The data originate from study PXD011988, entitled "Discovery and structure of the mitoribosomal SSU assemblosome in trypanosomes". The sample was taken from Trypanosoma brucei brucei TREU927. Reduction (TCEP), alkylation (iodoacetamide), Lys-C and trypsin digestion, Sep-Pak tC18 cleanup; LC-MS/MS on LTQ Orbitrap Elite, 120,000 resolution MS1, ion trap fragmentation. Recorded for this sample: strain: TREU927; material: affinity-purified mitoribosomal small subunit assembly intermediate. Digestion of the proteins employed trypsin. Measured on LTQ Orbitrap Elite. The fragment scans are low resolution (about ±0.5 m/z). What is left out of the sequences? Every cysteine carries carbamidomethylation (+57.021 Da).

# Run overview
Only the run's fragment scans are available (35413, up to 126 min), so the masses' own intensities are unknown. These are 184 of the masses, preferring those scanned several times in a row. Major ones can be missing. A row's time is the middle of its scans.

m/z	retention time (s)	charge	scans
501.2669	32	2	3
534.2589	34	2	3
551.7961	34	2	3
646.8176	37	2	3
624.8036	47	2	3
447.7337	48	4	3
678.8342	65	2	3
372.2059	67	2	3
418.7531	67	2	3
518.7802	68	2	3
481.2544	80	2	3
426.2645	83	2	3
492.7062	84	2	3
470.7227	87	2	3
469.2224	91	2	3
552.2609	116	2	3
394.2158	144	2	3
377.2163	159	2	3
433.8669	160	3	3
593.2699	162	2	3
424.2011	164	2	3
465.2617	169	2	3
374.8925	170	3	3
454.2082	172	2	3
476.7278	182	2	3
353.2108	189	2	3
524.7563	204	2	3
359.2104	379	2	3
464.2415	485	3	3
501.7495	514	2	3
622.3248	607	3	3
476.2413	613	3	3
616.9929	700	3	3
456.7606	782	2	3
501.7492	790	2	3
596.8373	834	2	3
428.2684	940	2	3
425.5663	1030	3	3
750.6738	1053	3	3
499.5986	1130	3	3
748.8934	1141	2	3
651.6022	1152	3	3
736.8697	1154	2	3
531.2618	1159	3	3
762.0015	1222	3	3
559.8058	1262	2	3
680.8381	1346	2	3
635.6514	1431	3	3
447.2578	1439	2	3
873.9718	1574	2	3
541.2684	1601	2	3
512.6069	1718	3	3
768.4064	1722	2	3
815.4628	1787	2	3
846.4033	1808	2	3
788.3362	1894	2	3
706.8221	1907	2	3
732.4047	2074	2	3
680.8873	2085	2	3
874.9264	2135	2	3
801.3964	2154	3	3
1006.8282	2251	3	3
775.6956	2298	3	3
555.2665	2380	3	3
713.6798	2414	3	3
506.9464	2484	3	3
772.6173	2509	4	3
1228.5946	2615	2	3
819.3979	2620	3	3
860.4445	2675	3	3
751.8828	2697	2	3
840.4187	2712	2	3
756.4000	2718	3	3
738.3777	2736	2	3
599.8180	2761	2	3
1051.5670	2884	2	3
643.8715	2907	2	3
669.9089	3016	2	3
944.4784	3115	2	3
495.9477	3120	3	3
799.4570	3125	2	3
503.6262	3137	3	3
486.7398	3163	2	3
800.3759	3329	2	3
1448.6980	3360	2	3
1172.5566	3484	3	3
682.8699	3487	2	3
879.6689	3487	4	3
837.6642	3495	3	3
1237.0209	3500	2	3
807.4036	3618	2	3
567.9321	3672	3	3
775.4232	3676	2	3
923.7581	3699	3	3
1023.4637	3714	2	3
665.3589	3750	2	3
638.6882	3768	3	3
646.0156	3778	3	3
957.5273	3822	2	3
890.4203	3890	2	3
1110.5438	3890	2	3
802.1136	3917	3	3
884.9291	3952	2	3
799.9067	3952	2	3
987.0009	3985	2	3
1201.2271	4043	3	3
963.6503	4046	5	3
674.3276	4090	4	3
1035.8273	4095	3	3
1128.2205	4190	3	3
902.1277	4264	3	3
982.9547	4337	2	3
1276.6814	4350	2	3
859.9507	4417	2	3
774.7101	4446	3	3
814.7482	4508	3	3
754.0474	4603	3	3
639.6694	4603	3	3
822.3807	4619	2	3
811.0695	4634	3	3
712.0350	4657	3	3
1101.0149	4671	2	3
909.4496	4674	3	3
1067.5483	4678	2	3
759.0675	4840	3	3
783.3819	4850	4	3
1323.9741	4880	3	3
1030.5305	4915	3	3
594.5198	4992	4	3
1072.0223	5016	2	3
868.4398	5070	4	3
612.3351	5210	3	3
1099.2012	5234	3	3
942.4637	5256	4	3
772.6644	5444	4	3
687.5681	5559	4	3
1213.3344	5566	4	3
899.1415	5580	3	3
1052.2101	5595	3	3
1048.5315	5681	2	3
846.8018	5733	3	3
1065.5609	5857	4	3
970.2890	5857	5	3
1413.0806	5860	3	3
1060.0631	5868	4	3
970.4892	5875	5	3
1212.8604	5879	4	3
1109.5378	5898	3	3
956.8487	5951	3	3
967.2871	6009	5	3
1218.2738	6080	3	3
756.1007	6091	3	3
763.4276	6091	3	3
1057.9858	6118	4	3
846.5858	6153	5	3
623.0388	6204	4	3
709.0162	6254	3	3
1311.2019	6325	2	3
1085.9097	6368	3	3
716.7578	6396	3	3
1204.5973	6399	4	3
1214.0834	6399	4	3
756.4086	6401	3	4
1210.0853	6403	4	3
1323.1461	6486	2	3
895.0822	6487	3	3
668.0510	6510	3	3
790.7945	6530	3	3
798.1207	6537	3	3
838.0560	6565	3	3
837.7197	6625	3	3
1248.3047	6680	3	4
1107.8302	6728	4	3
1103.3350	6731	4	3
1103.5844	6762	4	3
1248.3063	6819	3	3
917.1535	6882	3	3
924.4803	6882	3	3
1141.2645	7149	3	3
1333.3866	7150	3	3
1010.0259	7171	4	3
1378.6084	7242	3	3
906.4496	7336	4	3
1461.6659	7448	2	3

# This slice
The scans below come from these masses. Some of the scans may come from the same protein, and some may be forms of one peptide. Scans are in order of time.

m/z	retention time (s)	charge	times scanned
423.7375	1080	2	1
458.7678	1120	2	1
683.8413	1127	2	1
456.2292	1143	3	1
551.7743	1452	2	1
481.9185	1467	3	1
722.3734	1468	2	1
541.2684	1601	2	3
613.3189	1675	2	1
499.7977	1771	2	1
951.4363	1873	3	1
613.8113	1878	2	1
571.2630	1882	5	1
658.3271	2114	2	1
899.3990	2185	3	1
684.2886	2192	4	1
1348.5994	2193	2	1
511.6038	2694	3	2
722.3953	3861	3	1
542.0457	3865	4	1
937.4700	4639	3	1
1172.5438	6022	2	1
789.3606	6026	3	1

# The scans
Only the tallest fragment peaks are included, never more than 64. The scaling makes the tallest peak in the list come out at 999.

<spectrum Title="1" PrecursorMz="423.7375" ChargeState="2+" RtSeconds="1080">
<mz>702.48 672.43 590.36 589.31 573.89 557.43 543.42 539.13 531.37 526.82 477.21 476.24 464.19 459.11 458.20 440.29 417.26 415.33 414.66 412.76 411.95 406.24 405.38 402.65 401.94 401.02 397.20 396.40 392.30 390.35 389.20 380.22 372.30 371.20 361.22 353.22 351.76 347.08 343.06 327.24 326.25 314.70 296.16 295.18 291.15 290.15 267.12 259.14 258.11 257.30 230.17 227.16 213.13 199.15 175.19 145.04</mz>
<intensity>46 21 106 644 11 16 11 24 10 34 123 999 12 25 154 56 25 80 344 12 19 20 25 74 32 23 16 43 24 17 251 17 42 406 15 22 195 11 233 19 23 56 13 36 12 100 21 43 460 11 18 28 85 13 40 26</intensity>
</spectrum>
Matched peaks:
m/z 145.04: b2
m/z 175.19: y1
m/z 258.11: b3
m/z 290.15: y2
m/z 295.18: y5 2+
m/z 351.76: y6 2+
m/z 353.22: b4-H2O
m/z 371.20: b4
m/z 372.30: b4 isotope
m/z 389.20: y3
m/z 390.35: y3 isotope
m/z 414.66: precursor-H2O 2+
m/z 440.29: b5-H2O
m/z 458.20: b5
m/z 476.24: y4
m/z 477.21: y4 isotope
m/z 589.31: y5
m/z 590.36: y5 isotope
m/z 672.43: b7
m/z 702.48: y6
Plausible peptides:
1. SGLLSVDR - firm

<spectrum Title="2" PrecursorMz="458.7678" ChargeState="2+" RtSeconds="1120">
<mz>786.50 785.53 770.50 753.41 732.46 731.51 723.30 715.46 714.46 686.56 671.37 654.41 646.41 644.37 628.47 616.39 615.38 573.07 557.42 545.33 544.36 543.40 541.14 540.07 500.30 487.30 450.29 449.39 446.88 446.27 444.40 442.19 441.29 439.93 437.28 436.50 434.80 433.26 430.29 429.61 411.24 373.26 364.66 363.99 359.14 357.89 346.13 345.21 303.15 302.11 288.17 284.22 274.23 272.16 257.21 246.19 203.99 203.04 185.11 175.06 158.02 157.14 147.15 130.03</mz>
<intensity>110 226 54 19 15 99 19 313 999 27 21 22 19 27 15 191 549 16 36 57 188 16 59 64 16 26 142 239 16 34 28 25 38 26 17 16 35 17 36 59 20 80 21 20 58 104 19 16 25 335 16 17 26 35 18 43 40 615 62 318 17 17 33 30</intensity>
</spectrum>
Matched peaks:
m/z 130.03: y1-NH3
m/z 147.15: y1
m/z 175.06: a2
m/z 185.11: b2-H2O
m/z 203.04: b2
m/z 246.19: y2
m/z 274.23: a3
m/z 302.11: b3
m/z 357.89: y7 2+
m/z 359.14: y3
m/z 373.26: b4
m/z 430.29: y4
m/z 487.30: b5
m/z 544.36: y5
m/z 545.33: y5 isotope
m/z 615.38: y6
m/z 616.39: y6 isotope
m/z 654.41: b7-NH3
m/z 671.37: b7
m/z 714.46: y7
m/z 715.46: y7 isotope
m/z 770.50: b8
m/z 785.53: y8
m/z 786.50: y8 isotope
Plausible peptides:
1. MAVANALVK - firm

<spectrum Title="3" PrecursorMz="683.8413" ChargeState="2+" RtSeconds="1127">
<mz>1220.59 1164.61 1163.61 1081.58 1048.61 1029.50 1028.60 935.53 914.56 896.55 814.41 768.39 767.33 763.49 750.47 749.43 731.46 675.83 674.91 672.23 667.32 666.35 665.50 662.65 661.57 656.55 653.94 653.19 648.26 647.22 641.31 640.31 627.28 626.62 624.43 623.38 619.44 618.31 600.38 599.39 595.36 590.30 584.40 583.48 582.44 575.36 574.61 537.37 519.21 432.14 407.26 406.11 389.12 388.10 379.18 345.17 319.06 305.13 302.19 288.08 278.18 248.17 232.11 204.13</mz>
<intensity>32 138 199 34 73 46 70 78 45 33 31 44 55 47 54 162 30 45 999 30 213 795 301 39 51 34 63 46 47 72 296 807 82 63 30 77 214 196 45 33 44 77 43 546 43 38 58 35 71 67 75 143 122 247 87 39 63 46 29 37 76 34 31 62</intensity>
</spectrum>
Matched peaks:
m/z 204.13: y2
m/z 302.19: y3-NH3
m/z 590.30: a5
m/z 595.36: y5
m/z 600.38: b5-H2O
m/z 618.31: b5
m/z 619.44: y11 2+
m/z 674.91: precursor-H2O 2+
m/z 731.46: y7-H2O
m/z 749.43: y7
m/z 750.47: y7 isotope
m/z 896.55: y8
m/z 935.53: b8
m/z 1048.61: b9
m/z 1081.58: y10
m/z 1163.61: b10
m/z 1164.61: b10 isotope
m/z 1220.59: b11
Plausible peptides:
1. ERGQFPGYLDGK - firm

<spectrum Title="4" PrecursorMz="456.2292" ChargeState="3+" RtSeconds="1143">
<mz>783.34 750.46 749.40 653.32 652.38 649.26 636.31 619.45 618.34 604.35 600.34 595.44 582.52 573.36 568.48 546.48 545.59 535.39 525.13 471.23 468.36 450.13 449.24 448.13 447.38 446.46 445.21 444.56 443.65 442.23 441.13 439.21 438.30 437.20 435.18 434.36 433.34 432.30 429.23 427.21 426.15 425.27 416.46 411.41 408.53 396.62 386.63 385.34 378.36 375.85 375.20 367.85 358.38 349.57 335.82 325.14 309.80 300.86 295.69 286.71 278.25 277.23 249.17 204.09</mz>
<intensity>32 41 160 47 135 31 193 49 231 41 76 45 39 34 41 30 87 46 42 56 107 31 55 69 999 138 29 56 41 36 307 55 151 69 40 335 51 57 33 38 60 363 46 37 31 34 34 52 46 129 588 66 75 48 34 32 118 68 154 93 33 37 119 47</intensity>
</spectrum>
The same neutral mass as scan 3, at another charge and at about the same time. Recurring here: scan 3's b5, y2, y5 and y7.
Matched peaks:
m/z 204.09: y2
m/z 309.80: b5 2+
m/z 375.20: y7 2+
m/z 432.30: y4
m/z 468.36: b8 2+
m/z 471.23: b4
m/z 595.44: y5
m/z 618.34: b5
m/z 652.38: y6
m/z 653.32: y6 isotope
m/z 749.40: y7
m/z 750.46: y7 isotope
Plausible peptides:
1. ERGQFPGYLDGK - firm

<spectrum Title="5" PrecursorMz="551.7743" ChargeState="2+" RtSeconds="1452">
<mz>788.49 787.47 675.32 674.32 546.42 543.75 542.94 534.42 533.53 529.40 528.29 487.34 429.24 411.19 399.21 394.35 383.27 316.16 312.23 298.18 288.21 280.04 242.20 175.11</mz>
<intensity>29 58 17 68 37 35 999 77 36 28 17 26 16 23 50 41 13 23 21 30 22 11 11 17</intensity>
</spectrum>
Matched peaks:
m/z 175.11: y1
m/z 288.21: a2
m/z 298.18: b2-H2O
m/z 312.23: y2
m/z 316.16: b2
m/z 394.35: y6 2+
m/z 399.21: y3
m/z 411.19: b3-H2O
m/z 429.24: b3
m/z 487.34: y7 2+
m/z 528.29: y4-H2O
m/z 542.94: precursor-H2O 2+
m/z 546.42: y4
m/z 674.32: y5
m/z 675.32: y5 isotope
m/z 787.47: y6
m/z 788.49: y6 isotope
Plausible peptides:
1. EWLQFSHR - firm

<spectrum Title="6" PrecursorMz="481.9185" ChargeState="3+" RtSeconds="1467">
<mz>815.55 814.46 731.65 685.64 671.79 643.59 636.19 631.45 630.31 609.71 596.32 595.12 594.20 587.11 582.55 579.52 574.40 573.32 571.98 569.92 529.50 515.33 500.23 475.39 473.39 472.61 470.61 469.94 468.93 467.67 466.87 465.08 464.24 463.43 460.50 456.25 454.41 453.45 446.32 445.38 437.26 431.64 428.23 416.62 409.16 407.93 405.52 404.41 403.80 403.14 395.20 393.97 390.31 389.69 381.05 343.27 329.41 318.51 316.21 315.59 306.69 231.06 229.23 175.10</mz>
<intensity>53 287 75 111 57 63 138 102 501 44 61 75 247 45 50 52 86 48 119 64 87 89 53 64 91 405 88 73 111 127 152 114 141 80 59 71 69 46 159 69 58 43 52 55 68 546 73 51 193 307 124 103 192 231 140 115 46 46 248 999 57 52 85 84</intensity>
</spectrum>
Matched peaks:
m/z 175.10: y1
m/z 315.59: y5 2+
m/z 343.27: b6 2+
m/z 407.93: b7 2+
m/z 630.31: y5
m/z 631.45: y5 isotope
m/z 814.46: b7
m/z 815.55: b7 isotope
Plausible peptides:
1. KWTVGLEPCTPR - firm

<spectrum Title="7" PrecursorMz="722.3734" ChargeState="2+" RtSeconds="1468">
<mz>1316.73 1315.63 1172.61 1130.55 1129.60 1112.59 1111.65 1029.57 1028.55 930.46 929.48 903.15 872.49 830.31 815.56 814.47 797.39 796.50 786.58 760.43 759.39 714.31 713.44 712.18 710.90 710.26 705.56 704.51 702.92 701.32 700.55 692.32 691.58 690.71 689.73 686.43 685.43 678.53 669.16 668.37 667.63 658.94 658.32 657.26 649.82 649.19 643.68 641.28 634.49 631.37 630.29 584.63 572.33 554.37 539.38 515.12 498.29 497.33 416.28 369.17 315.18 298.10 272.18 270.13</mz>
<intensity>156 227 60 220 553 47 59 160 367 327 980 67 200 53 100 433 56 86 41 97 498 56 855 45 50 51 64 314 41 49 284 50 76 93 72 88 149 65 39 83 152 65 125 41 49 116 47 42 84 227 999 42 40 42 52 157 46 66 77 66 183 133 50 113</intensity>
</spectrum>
Matched peaks:
m/z 272.18: y2
m/z 298.10: b2-NH3
m/z 315.18: b2
m/z 416.28: b3
m/z 497.33: b4-H2O
m/z 554.37: b5-H2O
m/z 572.33: b5
m/z 630.29: y5
m/z 631.37: y5 isotope
m/z 658.32: y11 2+
m/z 668.37: b6-NH3
m/z 685.43: b6
m/z 713.44: precursor-H2O 2+
m/z 759.39: y6
m/z 760.43: y6 isotope
m/z 796.50: b7-H2O
m/z 814.47: b7
m/z 815.56: b7 isotope
m/z 872.49: y7
m/z 929.48: y8
m/z 930.46: y8 isotope
m/z 1028.55: y9
m/z 1029.57: y9 isotope
m/z 1111.65: y10-H2O
m/z 1129.60: y10
m/z 1130.55: y10 isotope
m/z 1172.61: b10
m/z 1315.63: y11
m/z 1316.73: y11 isotope
Plausible peptides:
1. KWTVGLEPCTPR - firm

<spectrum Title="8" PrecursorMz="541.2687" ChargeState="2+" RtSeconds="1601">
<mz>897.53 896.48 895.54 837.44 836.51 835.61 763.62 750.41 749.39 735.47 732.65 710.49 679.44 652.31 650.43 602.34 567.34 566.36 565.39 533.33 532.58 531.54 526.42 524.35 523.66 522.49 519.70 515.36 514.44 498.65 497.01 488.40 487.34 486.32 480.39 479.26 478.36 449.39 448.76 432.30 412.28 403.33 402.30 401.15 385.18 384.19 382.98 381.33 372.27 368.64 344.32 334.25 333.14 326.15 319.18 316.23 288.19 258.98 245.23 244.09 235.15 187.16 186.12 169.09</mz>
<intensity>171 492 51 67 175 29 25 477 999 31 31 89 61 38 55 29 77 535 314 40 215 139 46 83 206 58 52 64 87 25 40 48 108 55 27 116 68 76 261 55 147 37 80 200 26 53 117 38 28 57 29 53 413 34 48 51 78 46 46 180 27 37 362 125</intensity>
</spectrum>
Relative to scan 4, the neutral mass is about 285.14 Da lighter. Recurring here: scan 4's y4, y6 and y7. Moved by the same mass: scan 4's b4 to 186.12 (b2 here), b5 to 333.14 (b3 here).
Matched peaks:
m/z 169.09: b2-NH3
m/z 186.12: b2
m/z 316.23: b3-NH3
m/z 319.18: y3
m/z 333.14: b3
m/z 412.28: b4-H2O
m/z 432.30: y4
m/z 448.76: y8 2+
m/z 487.34: b5
m/z 488.40: b5 isotope
m/z 532.58: precursor-H2O 2+
m/z 650.43: b6
m/z 652.31: y6
m/z 749.39: y7
m/z 750.41: y7 isotope
m/z 896.48: y8
m/z 897.53: y8 isotope
Plausible peptides:
1. GQFPGYLDGK - firm

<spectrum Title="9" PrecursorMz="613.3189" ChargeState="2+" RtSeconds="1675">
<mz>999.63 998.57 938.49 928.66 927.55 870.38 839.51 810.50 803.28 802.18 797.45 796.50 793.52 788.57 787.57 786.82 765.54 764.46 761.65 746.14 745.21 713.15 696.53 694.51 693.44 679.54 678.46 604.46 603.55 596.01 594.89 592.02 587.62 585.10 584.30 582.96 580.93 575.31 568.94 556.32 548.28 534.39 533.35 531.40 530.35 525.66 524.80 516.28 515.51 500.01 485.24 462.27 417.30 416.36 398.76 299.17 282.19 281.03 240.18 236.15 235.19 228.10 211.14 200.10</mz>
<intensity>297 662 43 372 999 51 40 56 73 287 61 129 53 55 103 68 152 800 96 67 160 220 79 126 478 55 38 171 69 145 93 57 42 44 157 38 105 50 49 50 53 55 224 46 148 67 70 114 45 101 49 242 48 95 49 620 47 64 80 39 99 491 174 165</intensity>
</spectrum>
Matched peaks:
m/z 200.10: a2
m/z 211.14: b2-NH3
m/z 228.10: b2
m/z 299.17: b3
m/z 416.36: y4
m/z 462.27: b4
m/z 500.01: y9 2+
m/z 516.28: b5-NH3
m/z 530.35: y5
m/z 531.40: y5 isotope
m/z 533.35: b5
m/z 534.39: b5 isotope
m/z 556.32: y10 2+
m/z 604.46: precursor-H2O 2+
m/z 678.46: b6-H2O
m/z 693.44: y6
m/z 694.51: y6 isotope
m/z 764.46: y7
m/z 765.54: y7 isotope
m/z 810.50: b7
m/z 927.55: y8
m/z 928.66: y8 isotope
m/z 938.49: b9
m/z 998.57: y9
m/z 999.63: y9 isotope
Plausible peptides:
1. NLAYAYNGALR - firm

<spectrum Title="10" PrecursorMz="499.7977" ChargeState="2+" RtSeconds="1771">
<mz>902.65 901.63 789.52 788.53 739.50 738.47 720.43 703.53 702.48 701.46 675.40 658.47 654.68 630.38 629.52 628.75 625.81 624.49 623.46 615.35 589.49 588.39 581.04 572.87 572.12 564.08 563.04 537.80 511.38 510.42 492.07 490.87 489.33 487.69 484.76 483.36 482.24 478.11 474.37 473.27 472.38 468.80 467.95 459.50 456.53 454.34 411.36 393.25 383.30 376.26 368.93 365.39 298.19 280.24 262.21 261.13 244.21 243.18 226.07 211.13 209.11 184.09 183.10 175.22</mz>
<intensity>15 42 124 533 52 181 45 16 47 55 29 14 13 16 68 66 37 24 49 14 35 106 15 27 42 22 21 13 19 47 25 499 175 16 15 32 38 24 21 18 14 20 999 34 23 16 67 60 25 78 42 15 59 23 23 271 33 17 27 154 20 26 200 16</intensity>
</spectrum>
Matched peaks:
m/z 183.10: a2
m/z 211.13: b2
m/z 244.21: y2-NH3
m/z 261.13: y2
m/z 280.24: b3-H2O
m/z 298.19: b3
m/z 376.26: y3
m/z 383.30: a4
m/z 393.25: b4-H2O
m/z 411.36: b4
m/z 489.33: y4
m/z 490.87: precursor-H2O 2+
m/z 510.42: b5
m/z 511.38: b5 isotope
m/z 588.39: y5
m/z 589.49: y5 isotope
m/z 623.46: b6
m/z 624.49: b6 isotope
m/z 701.46: y6
m/z 720.43: b7-H2O
m/z 738.47: b7
m/z 739.50: b7 isotope
m/z 788.53: y7
m/z 789.52: y7 isotope
m/z 901.63: y8
m/z 902.65: y8 isotope
Plausible peptides:
1. PLSLVLDNK - firm

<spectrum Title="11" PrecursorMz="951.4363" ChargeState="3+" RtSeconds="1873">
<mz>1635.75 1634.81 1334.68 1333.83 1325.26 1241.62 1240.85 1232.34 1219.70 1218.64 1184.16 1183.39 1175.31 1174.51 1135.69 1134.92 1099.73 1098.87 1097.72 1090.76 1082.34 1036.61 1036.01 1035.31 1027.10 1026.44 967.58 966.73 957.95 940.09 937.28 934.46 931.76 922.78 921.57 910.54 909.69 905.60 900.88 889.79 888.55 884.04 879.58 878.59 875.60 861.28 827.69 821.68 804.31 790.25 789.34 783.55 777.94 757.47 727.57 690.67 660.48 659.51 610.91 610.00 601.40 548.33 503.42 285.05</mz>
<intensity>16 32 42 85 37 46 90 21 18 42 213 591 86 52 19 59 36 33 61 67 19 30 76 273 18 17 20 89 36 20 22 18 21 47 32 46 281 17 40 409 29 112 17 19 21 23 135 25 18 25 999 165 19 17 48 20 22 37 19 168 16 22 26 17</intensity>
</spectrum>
Matched peaks:
m/z 610.00: y10 2+
m/z 659.51: y5
m/z 789.34: y20 3+
m/z 827.69: y21 3+
m/z 889.79: y22 3+
m/z 909.69: y15 2+
m/z 921.57: b8
m/z 922.78: y23 3+
m/z 966.73: y16 2+
m/z 1035.31: y17 2+ or b9
m/z 1097.72: b19 2+
m/z 1134.92: y19 2+
m/z 1183.39: y20 2+
m/z 1218.64: y10
m/z 1219.70: y10 isotope
m/z 1240.85: y21 2+
m/z 1333.83: y22 2+ or y11
m/z 1634.81: b14
m/z 1635.75: b14 isotope
Plausible peptides:
1. SVWDPAQHNPNWSDSYGHDITNRR - good

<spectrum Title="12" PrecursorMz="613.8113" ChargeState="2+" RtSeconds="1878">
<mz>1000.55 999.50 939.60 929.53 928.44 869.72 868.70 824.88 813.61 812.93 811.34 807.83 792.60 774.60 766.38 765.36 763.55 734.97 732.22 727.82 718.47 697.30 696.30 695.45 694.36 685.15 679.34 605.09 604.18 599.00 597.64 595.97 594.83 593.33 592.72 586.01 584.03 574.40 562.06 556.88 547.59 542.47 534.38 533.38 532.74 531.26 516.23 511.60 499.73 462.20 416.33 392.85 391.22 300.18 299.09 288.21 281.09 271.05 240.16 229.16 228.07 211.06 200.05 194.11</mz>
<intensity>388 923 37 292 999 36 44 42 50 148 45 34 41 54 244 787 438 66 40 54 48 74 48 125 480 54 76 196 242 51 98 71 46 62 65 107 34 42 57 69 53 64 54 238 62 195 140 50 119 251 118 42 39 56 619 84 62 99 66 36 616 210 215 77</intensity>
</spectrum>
Relative to scan 9, the neutral mass is about 0.98 Da heavier. Recurring here: that scan's b2, b3, b4, b5 and y4.
Matched peaks:
m/z 200.05: a2
m/z 211.06: b2-NH3
m/z 228.07: b2
m/z 271.05: a3 or y2-NH3
m/z 281.09: b3-H2O
m/z 288.21: y2
m/z 299.09: b3
m/z 416.33: y4
m/z 462.20: b4
m/z 516.23: b5-NH3
m/z 531.26: y5
m/z 533.38: b5
m/z 534.38: b5 isotope
m/z 556.88: y10 2+
m/z 679.34: b6-NH3
m/z 694.36: y6
m/z 695.45: y6 isotope
m/z 696.30: b6
m/z 765.36: y7
m/z 766.38: y7 isotope
m/z 811.34: b7
m/z 928.44: y8
m/z 929.53: y8 isotope
m/z 999.50: y9
m/z 1000.55: y9 isotope
Plausible peptides:
1. NLAYAYN[+0.9840]GALR - firm

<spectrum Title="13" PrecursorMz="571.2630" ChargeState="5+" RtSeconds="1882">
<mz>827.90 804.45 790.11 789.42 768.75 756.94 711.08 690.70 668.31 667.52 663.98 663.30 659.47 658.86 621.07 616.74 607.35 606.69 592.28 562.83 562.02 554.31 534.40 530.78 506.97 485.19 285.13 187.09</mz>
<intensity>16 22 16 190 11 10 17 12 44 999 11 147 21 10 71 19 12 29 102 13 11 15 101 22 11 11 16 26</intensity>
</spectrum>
Matched peaks:
m/z 187.09: b2
m/z 606.69: y15 3+
m/z 659.47: y5
m/z 667.52: y11 2+
m/z 789.42: y20 3+
Plausible peptides:
1. SVWDPAQHNPNWSDSYGHDITNRR - good

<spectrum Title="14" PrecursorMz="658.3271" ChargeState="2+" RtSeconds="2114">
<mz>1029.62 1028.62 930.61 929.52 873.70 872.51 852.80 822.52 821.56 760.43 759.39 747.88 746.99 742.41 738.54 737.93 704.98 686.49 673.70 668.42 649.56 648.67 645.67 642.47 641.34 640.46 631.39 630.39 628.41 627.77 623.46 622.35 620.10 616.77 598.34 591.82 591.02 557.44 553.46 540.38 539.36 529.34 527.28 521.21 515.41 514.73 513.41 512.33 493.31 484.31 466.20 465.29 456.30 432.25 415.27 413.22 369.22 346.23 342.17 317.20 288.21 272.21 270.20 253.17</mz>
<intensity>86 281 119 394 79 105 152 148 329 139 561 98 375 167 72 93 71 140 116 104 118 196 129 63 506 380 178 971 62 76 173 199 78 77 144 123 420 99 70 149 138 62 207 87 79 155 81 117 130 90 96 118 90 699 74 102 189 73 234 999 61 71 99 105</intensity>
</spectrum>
Relative to scan 7, this peptide measures about 128.09 Da lighter. Recurring here: scan 7's y2, y5, y6, y7, y8 and y9. Shifted by that mass: that scan's b3 to 288.21 (b2 here), b6 to 557.44 (b5 here), b7 to 686.49 (b6 here).
Matched peaks:
m/z 270.20: b2-H2O
m/z 272.21: y2
m/z 288.21: b2
m/z 369.22: b3-H2O
m/z 465.29: y8 2+
m/z 529.34: a5
m/z 539.36: b5-H2O
m/z 557.44: b5
m/z 630.39: y5
m/z 631.39: y5 isotope
m/z 668.42: b6-H2O
m/z 686.49: b6
m/z 742.41: y6-NH3
m/z 759.39: y6
m/z 760.43: y6 isotope
m/z 872.51: y7
m/z 929.52: y8
m/z 930.61: y8 isotope
m/z 1028.62: y9
m/z 1029.62: y9 isotope
Plausible peptides:
1. WTVGLEPCTPR - firm

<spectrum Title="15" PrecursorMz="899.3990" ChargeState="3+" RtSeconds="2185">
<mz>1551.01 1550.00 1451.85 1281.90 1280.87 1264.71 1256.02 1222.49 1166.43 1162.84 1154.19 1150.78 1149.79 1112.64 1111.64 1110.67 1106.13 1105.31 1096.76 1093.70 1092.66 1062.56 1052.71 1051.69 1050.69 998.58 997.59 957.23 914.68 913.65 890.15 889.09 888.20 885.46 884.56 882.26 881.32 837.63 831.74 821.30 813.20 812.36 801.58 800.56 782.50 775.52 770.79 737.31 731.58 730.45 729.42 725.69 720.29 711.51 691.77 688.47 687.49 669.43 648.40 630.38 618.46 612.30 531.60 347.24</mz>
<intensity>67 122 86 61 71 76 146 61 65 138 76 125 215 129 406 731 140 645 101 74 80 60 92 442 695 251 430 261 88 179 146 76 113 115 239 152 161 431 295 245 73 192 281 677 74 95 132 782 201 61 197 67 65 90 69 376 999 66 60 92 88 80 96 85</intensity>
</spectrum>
Compared with scan 11, this peptide measures about 156.11 Da lighter. Shifted by that mass, divided by the ion's charge: scan 11's y10 to 1062.56 (y9 here), y16 2+ to 888.20 (y15 2+ here), y20 2+ to 1105.31 (y19 2+ here), y20 3+ to 737.31 (y19 3+ here), y21 2+ to 1162.84 (y20 2+ here).
Matched peaks:
m/z 618.46: y5
m/z 725.69: y12 2+
m/z 737.31: y19 3+
m/z 775.52: y20 3+
m/z 812.36: y7
m/z 813.20: y7 isotope
m/z 831.74: y14 2+ or y21-H2O 3+
m/z 837.63: y21 3+
m/z 888.20: y15 2+
m/z 957.23: y16 2+
m/z 1062.56: y9
m/z 1105.31: y19 2+
m/z 1162.84: y20 2+
m/z 1256.02: y21 2+
m/z 1264.71: y11
Plausible peptides:
1. SVWDPAQHNPNWSDSYGHDITNR - firm

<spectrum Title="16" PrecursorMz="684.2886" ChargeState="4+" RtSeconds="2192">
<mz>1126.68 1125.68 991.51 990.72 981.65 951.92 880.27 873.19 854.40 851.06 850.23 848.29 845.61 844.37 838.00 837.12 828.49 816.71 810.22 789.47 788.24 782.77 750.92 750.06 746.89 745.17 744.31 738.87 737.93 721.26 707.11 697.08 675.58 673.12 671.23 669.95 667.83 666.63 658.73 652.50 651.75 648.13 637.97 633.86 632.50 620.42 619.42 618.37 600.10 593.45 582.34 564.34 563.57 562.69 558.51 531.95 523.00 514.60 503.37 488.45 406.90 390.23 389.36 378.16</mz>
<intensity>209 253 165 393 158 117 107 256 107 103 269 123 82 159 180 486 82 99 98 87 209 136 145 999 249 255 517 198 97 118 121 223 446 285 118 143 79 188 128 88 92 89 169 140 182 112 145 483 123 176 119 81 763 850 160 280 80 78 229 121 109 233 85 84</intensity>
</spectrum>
Matched peaks:
m/z 390.23: y3
m/z 406.90: y7 2+
m/z 488.45: y8 2+ or b4
m/z 503.37: y4
m/z 531.95: y9 2+
m/z 618.37: y5
m/z 619.42: y5 isotope
m/z 651.75: y11 2+
m/z 750.06: y19 3+
m/z 837.12: b14 2+
m/z 850.23: y14 2+ or y21 3+
m/z 990.72: b17 2+
Plausible peptides:
1. SVWDPAQHNPNWSDSYGHDITNR with a calcium ion in place of two protons (+37.947 Da) (unlocalised) - good

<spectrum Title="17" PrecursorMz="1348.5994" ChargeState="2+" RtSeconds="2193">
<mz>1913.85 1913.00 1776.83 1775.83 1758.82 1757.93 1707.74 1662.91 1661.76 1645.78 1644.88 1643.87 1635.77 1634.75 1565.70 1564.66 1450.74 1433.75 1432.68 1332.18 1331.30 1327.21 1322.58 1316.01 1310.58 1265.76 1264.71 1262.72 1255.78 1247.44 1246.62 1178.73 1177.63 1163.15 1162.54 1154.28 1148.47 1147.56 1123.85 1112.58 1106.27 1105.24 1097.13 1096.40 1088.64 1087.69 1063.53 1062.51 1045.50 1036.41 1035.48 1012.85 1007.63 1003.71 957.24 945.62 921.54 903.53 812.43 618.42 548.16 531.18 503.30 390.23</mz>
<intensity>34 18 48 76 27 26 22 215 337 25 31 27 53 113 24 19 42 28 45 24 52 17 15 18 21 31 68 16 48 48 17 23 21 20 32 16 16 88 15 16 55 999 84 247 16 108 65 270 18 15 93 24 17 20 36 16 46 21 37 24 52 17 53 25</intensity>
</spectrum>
Same neutral mass as scan 15, at another charge and at about the same time. The peaks in common include that scan's y5, y7, y9, y11, y19 2+, y20 2+ and y21 2+.
Matched peaks:
m/z 390.23: y3
m/z 503.30: y4
m/z 618.42: y5
m/z 812.43: y7
m/z 903.53: b8-H2O
m/z 921.54: b8
m/z 1035.48: b9
m/z 1036.41: b9 isotope
m/z 1045.50: y9-NH3
m/z 1062.51: y9
m/z 1063.53: y9 isotope
m/z 1096.40: y19-H2O 2+ or y19-NH3 2+
m/z 1105.24: y19 2+
m/z 1162.54: y20 2+
m/z 1177.63: y10
m/z 1255.78: y21 2+
m/z 1264.71: y11
m/z 1265.76: y11 isotope
m/z 1450.74: y12
m/z 1634.75: b14
m/z 1635.77: b14 isotope
m/z 1643.87: y14-H2O
m/z 1644.88: y14-NH3
m/z 1645.78: y14-NH3 isotope
m/z 1661.76: y14
m/z 1662.91: y14 isotope
m/z 1757.93: y15-H2O
m/z 1775.83: y15
m/z 1776.83: y15 isotope
m/z 1913.85: a17
Plausible peptides:
1. SVWDPAQHNPNWSDSYGHDITNR - firm

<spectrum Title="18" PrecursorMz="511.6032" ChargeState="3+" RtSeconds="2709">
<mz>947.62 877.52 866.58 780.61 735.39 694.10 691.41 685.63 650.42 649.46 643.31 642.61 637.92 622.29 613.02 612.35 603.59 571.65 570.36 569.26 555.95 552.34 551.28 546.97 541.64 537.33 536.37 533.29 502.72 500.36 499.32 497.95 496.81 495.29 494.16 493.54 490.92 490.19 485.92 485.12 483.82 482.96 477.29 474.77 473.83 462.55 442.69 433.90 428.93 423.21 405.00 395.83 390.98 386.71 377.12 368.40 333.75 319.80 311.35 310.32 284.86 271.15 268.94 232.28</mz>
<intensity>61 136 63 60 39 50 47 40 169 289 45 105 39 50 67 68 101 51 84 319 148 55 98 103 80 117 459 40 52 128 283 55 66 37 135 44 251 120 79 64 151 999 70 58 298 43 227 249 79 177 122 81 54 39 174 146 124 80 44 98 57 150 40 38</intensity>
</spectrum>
Matched peaks:
m/z 232.28: b2
m/z 310.32: y2
m/z 333.75: b6 2+
m/z 368.40: b7-H2O 2+
m/z 377.12: b7 2+
m/z 390.98: y6 2+
m/z 423.21: y3
m/z 442.69: b8 2+
m/z 473.83: y8-H2O 2+
m/z 482.96: y8 2+
m/z 499.32: b9 2+
m/z 536.37: y4
m/z 537.33: y4 isotope
m/z 546.97: b10-H2O 2+
m/z 551.28: b5-H2O
m/z 555.95: b10 2+
m/z 569.26: b5
m/z 570.36: b5 isotope
m/z 603.59: b11-H2O 2+
m/z 612.35: b11 2+
m/z 642.61: y11-H2O 2+
m/z 649.46: y5
m/z 694.10: b12 2+
m/z 735.39: b7-H2O
m/z 780.61: y6
Plausible peptides:
1. ACHSLPSMLLLYK - firm

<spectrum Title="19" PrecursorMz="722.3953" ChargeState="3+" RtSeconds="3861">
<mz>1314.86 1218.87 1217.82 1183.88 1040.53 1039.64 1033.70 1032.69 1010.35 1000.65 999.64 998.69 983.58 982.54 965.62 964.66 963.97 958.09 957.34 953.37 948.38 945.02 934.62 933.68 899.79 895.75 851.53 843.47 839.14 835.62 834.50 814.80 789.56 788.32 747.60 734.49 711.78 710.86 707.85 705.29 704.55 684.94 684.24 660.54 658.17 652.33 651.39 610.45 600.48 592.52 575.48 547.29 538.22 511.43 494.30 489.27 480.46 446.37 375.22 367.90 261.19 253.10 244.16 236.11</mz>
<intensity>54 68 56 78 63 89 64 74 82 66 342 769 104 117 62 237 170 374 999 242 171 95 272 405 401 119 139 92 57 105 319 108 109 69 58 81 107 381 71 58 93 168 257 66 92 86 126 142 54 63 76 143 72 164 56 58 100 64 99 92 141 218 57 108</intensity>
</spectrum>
Matched peaks:
m/z 244.16: y2-NH3
m/z 253.10: b2
m/z 261.19: y2
m/z 489.27: y4
m/z 511.43: b10-H2O 2+
m/z 538.22: b5
m/z 592.52: y11 2+
m/z 651.39: b6
m/z 658.17: y12 2+
m/z 684.24: y19 3+
m/z 734.49: b7-H2O
m/z 789.56: b15 2+
m/z 814.80: y15 2+
m/z 834.50: b8-NH3
m/z 835.62: b8-NH3 isotope
m/z 839.14: b16 2+
m/z 851.53: b8
m/z 895.75: b17 2+
m/z 899.79: y17 2+
m/z 953.37: b18 2+
m/z 957.34: y18 2+
m/z 982.54: b9
m/z 998.69: y9
m/z 999.64: y9 isotope
m/z 1010.35: b19 2+
m/z 1039.64: b10
m/z 1040.53: b10 isotope
m/z 1183.88: y11
m/z 1314.86: y12
Plausible peptides:
1. DHN[+0.9840]GIITVMGKPLSLVLDNK - good

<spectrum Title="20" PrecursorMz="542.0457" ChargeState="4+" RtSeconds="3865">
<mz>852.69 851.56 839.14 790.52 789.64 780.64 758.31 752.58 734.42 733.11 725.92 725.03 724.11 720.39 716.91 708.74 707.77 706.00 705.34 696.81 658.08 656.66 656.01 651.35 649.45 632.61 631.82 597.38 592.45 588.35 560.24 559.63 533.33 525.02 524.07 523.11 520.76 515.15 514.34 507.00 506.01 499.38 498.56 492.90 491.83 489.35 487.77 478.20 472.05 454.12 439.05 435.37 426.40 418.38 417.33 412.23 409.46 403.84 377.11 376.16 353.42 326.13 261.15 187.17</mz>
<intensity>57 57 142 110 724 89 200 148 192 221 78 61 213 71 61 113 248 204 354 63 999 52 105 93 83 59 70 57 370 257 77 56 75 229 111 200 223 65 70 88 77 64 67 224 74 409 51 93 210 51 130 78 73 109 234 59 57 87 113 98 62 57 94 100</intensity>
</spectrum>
The same neutral mass as scan 19, in a different charge state and at about the same time. The peaks in common include scan 19's b6, b8, b15 2+, b16 2+, y2, y4, y11 2+ and y12 2+.
Matched peaks:
m/z 261.15: y2
m/z 376.16: y3
m/z 426.40: b8 2+
m/z 489.35: y4
m/z 491.83: b9 2+
m/z 588.35: y5
m/z 592.45: y11 2+
m/z 651.35: b6
m/z 658.08: y12 2+
m/z 707.77: y13 2+
m/z 724.11: b14-H2O 2+
m/z 733.11: b14 2+
m/z 734.42: b7-H2O
m/z 752.58: b7
m/z 758.31: y14 2+
m/z 780.64: b15-H2O 2+
m/z 789.64: b15 2+
m/z 839.14: b16 2+
m/z 851.56: b8
Plausible peptides:
1. DHN[+0.9840]GIITVMGKPLSLVLDNK - good

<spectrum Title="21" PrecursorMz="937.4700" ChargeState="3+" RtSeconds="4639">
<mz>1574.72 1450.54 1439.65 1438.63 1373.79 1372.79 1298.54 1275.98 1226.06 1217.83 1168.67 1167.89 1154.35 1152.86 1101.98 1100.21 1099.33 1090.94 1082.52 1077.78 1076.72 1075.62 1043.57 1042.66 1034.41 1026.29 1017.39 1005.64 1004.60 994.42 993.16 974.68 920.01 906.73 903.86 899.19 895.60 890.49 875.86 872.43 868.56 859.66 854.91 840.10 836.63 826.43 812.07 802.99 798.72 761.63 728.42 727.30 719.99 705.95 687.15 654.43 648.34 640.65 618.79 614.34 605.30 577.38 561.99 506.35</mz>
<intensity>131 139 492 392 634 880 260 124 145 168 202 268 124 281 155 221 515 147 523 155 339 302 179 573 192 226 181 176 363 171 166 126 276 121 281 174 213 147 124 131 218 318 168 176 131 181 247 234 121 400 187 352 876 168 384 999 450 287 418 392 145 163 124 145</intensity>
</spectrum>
Matched peaks:
m/z 506.35: y4
m/z 577.38: y5
m/z 614.34: b5
m/z 618.79: b11 2+
m/z 648.34: y6
m/z 654.43: b12 2+
m/z 687.15: y13 2+
m/z 719.99: b13 2+
m/z 727.30: b6
m/z 728.42: b6 isotope
m/z 761.63: y7
m/z 802.99: b15-H2O 2+
m/z 812.07: b15 2+ or y23 3+
m/z 826.43: b7
m/z 859.66: b16-H2O 2+
m/z 868.56: b16 2+
m/z 890.49: y8
m/z 903.86: b17 2+
m/z 993.16: y19 2+
m/z 1004.60: y9
m/z 1005.64: y9 isotope
m/z 1042.66: y20 2+ or b9
m/z 1075.62: y10
m/z 1099.33: y21 2+
m/z 1167.89: y22 2+
m/z 1275.98: y12
m/z 1372.79: y13
m/z 1373.79: y13 isotope
m/z 1438.63: b13
m/z 1574.72: y15
Plausible peptides:
1. DFDVHIVSEGHAMPSIANEIAAFALR - firm

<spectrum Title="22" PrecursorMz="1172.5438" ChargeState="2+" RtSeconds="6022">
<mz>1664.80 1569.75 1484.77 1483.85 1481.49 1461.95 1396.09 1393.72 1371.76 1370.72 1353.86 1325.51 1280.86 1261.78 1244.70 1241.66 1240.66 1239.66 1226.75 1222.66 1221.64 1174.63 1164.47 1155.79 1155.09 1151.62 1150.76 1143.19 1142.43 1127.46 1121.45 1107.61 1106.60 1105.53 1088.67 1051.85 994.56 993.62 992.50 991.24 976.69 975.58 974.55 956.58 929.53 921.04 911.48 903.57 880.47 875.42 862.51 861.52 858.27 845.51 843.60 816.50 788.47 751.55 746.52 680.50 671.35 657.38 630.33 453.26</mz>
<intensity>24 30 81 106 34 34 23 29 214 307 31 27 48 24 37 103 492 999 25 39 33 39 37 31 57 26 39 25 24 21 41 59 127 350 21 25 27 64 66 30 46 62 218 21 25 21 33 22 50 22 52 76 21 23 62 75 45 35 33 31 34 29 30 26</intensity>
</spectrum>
Matched peaks:
m/z 453.26: y3
m/z 680.50: y5
m/z 751.55: y6
m/z 843.60: b7-H2O
m/z 861.52: b7
m/z 880.47: y7
m/z 956.58: b8-H2O
m/z 974.55: b8
m/z 975.58: b8 isotope
m/z 1105.53: b9
m/z 1106.60: b9 isotope
m/z 1174.63: a10
m/z 1221.64: y10-H2O
m/z 1222.66: y10-NH3
m/z 1239.66: y10
m/z 1240.66: y10 isotope
m/z 1370.72: y11
m/z 1371.76: y11 isotope
m/z 1483.85: y12
m/z 1484.77: y12 isotope
m/z 1664.80: b14
Plausible peptides:
1. AWLMEMVLMPFDEANLDYR - good

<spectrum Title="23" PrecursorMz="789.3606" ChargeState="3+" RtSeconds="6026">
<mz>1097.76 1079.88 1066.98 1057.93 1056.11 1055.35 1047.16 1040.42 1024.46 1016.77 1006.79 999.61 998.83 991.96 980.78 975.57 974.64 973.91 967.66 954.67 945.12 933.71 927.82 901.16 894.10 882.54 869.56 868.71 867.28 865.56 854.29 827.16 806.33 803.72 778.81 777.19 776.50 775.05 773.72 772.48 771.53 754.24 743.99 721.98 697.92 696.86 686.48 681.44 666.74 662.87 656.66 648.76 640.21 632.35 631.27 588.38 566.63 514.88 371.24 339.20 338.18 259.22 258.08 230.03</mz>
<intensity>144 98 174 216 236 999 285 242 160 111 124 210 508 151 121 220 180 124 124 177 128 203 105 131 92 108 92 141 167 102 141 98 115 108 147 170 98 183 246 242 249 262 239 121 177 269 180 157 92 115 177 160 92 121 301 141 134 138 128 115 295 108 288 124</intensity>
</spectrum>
Matched peaks: none made
Plausible peptides: no reliable match

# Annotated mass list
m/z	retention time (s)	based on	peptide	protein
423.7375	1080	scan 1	SGLLSVDR	Tb08.28F14.630
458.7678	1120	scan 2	MAVANALVK	Tb08.28F14.630
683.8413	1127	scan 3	ERGQFPGYLDGK	Tb08.28F14.630
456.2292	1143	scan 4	ERGQFPGYLDGK	Tb08.28F14.630
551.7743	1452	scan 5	EWLQFSHR	Tb05.1P6.750
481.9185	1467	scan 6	KWTVGLEPCTPR	Tb05.1P6.750
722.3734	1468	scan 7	KWTVGLEPCTPR	Tb05.1P6.750
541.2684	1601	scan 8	GQFPGYLDGK	Tb08.28F14.630
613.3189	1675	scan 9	NLAYAYNGALR	Tb05.1P6.750
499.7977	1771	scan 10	PLSLVLDNK	Tb08.28F14.630
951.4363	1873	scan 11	SVWDPAQHNPNWSDSYGHDITNRR	Tb05.1P6.750
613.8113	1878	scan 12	NLAYAYN[+0.9840]GALR	Tb05.1P6.750
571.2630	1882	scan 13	SVWDPAQHNPNWSDSYGHDITNRR	Tb05.1P6.750
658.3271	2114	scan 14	WTVGLEPCTPR	Tb05.1P6.750
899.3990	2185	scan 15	SVWDPAQHNPNWSDSYGHDITNR	Tb05.1P6.750
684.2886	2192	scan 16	SVWDPAQHNPNWSDSYGHDITNR plus a calcium ion in place of two protons (+37.947 Da), site not determined	Tb05.1P6.750
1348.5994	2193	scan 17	SVWDPAQHNPNWSDSYGHDITNR	Tb05.1P6.750
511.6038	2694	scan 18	ACHSLPSMLLLYK	Tb05.1P6.750
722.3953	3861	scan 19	DHN[+0.9840]GIITVMGKPLSLVLDNK	Tb08.28F14.630
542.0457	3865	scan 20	DHN[+0.9840]GIITVMGKPLSLVLDNK	Tb08.28F14.630
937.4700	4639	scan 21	DFDVHIVSEGHAMPSIANEIAAFALR	Tb08.28F14.630
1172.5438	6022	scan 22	AWLMEMVLMPFDEANLDYR	Tb08.28F14.630
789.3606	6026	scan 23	unlabelled	-

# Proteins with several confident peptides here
- Scans 1, 2, 3, 4, 8, 10, 19, 20, 21 and 22: 8 peptides of Ribosomal protein S9 (Tb08.28F14.630, Q57W62). These scans cover residues 328-401, 413-420 and 423-434 of its 443 residues.
- Scans 5, 6, 7, 9, 11, 12, 13, 14, 15, 16, 17 and 18: 7 peptides of Uncharacterized protein (Tb05.1P6.750, Q57ZP8). These scans cover residues 16-39 and 45-88 of its 631 residues.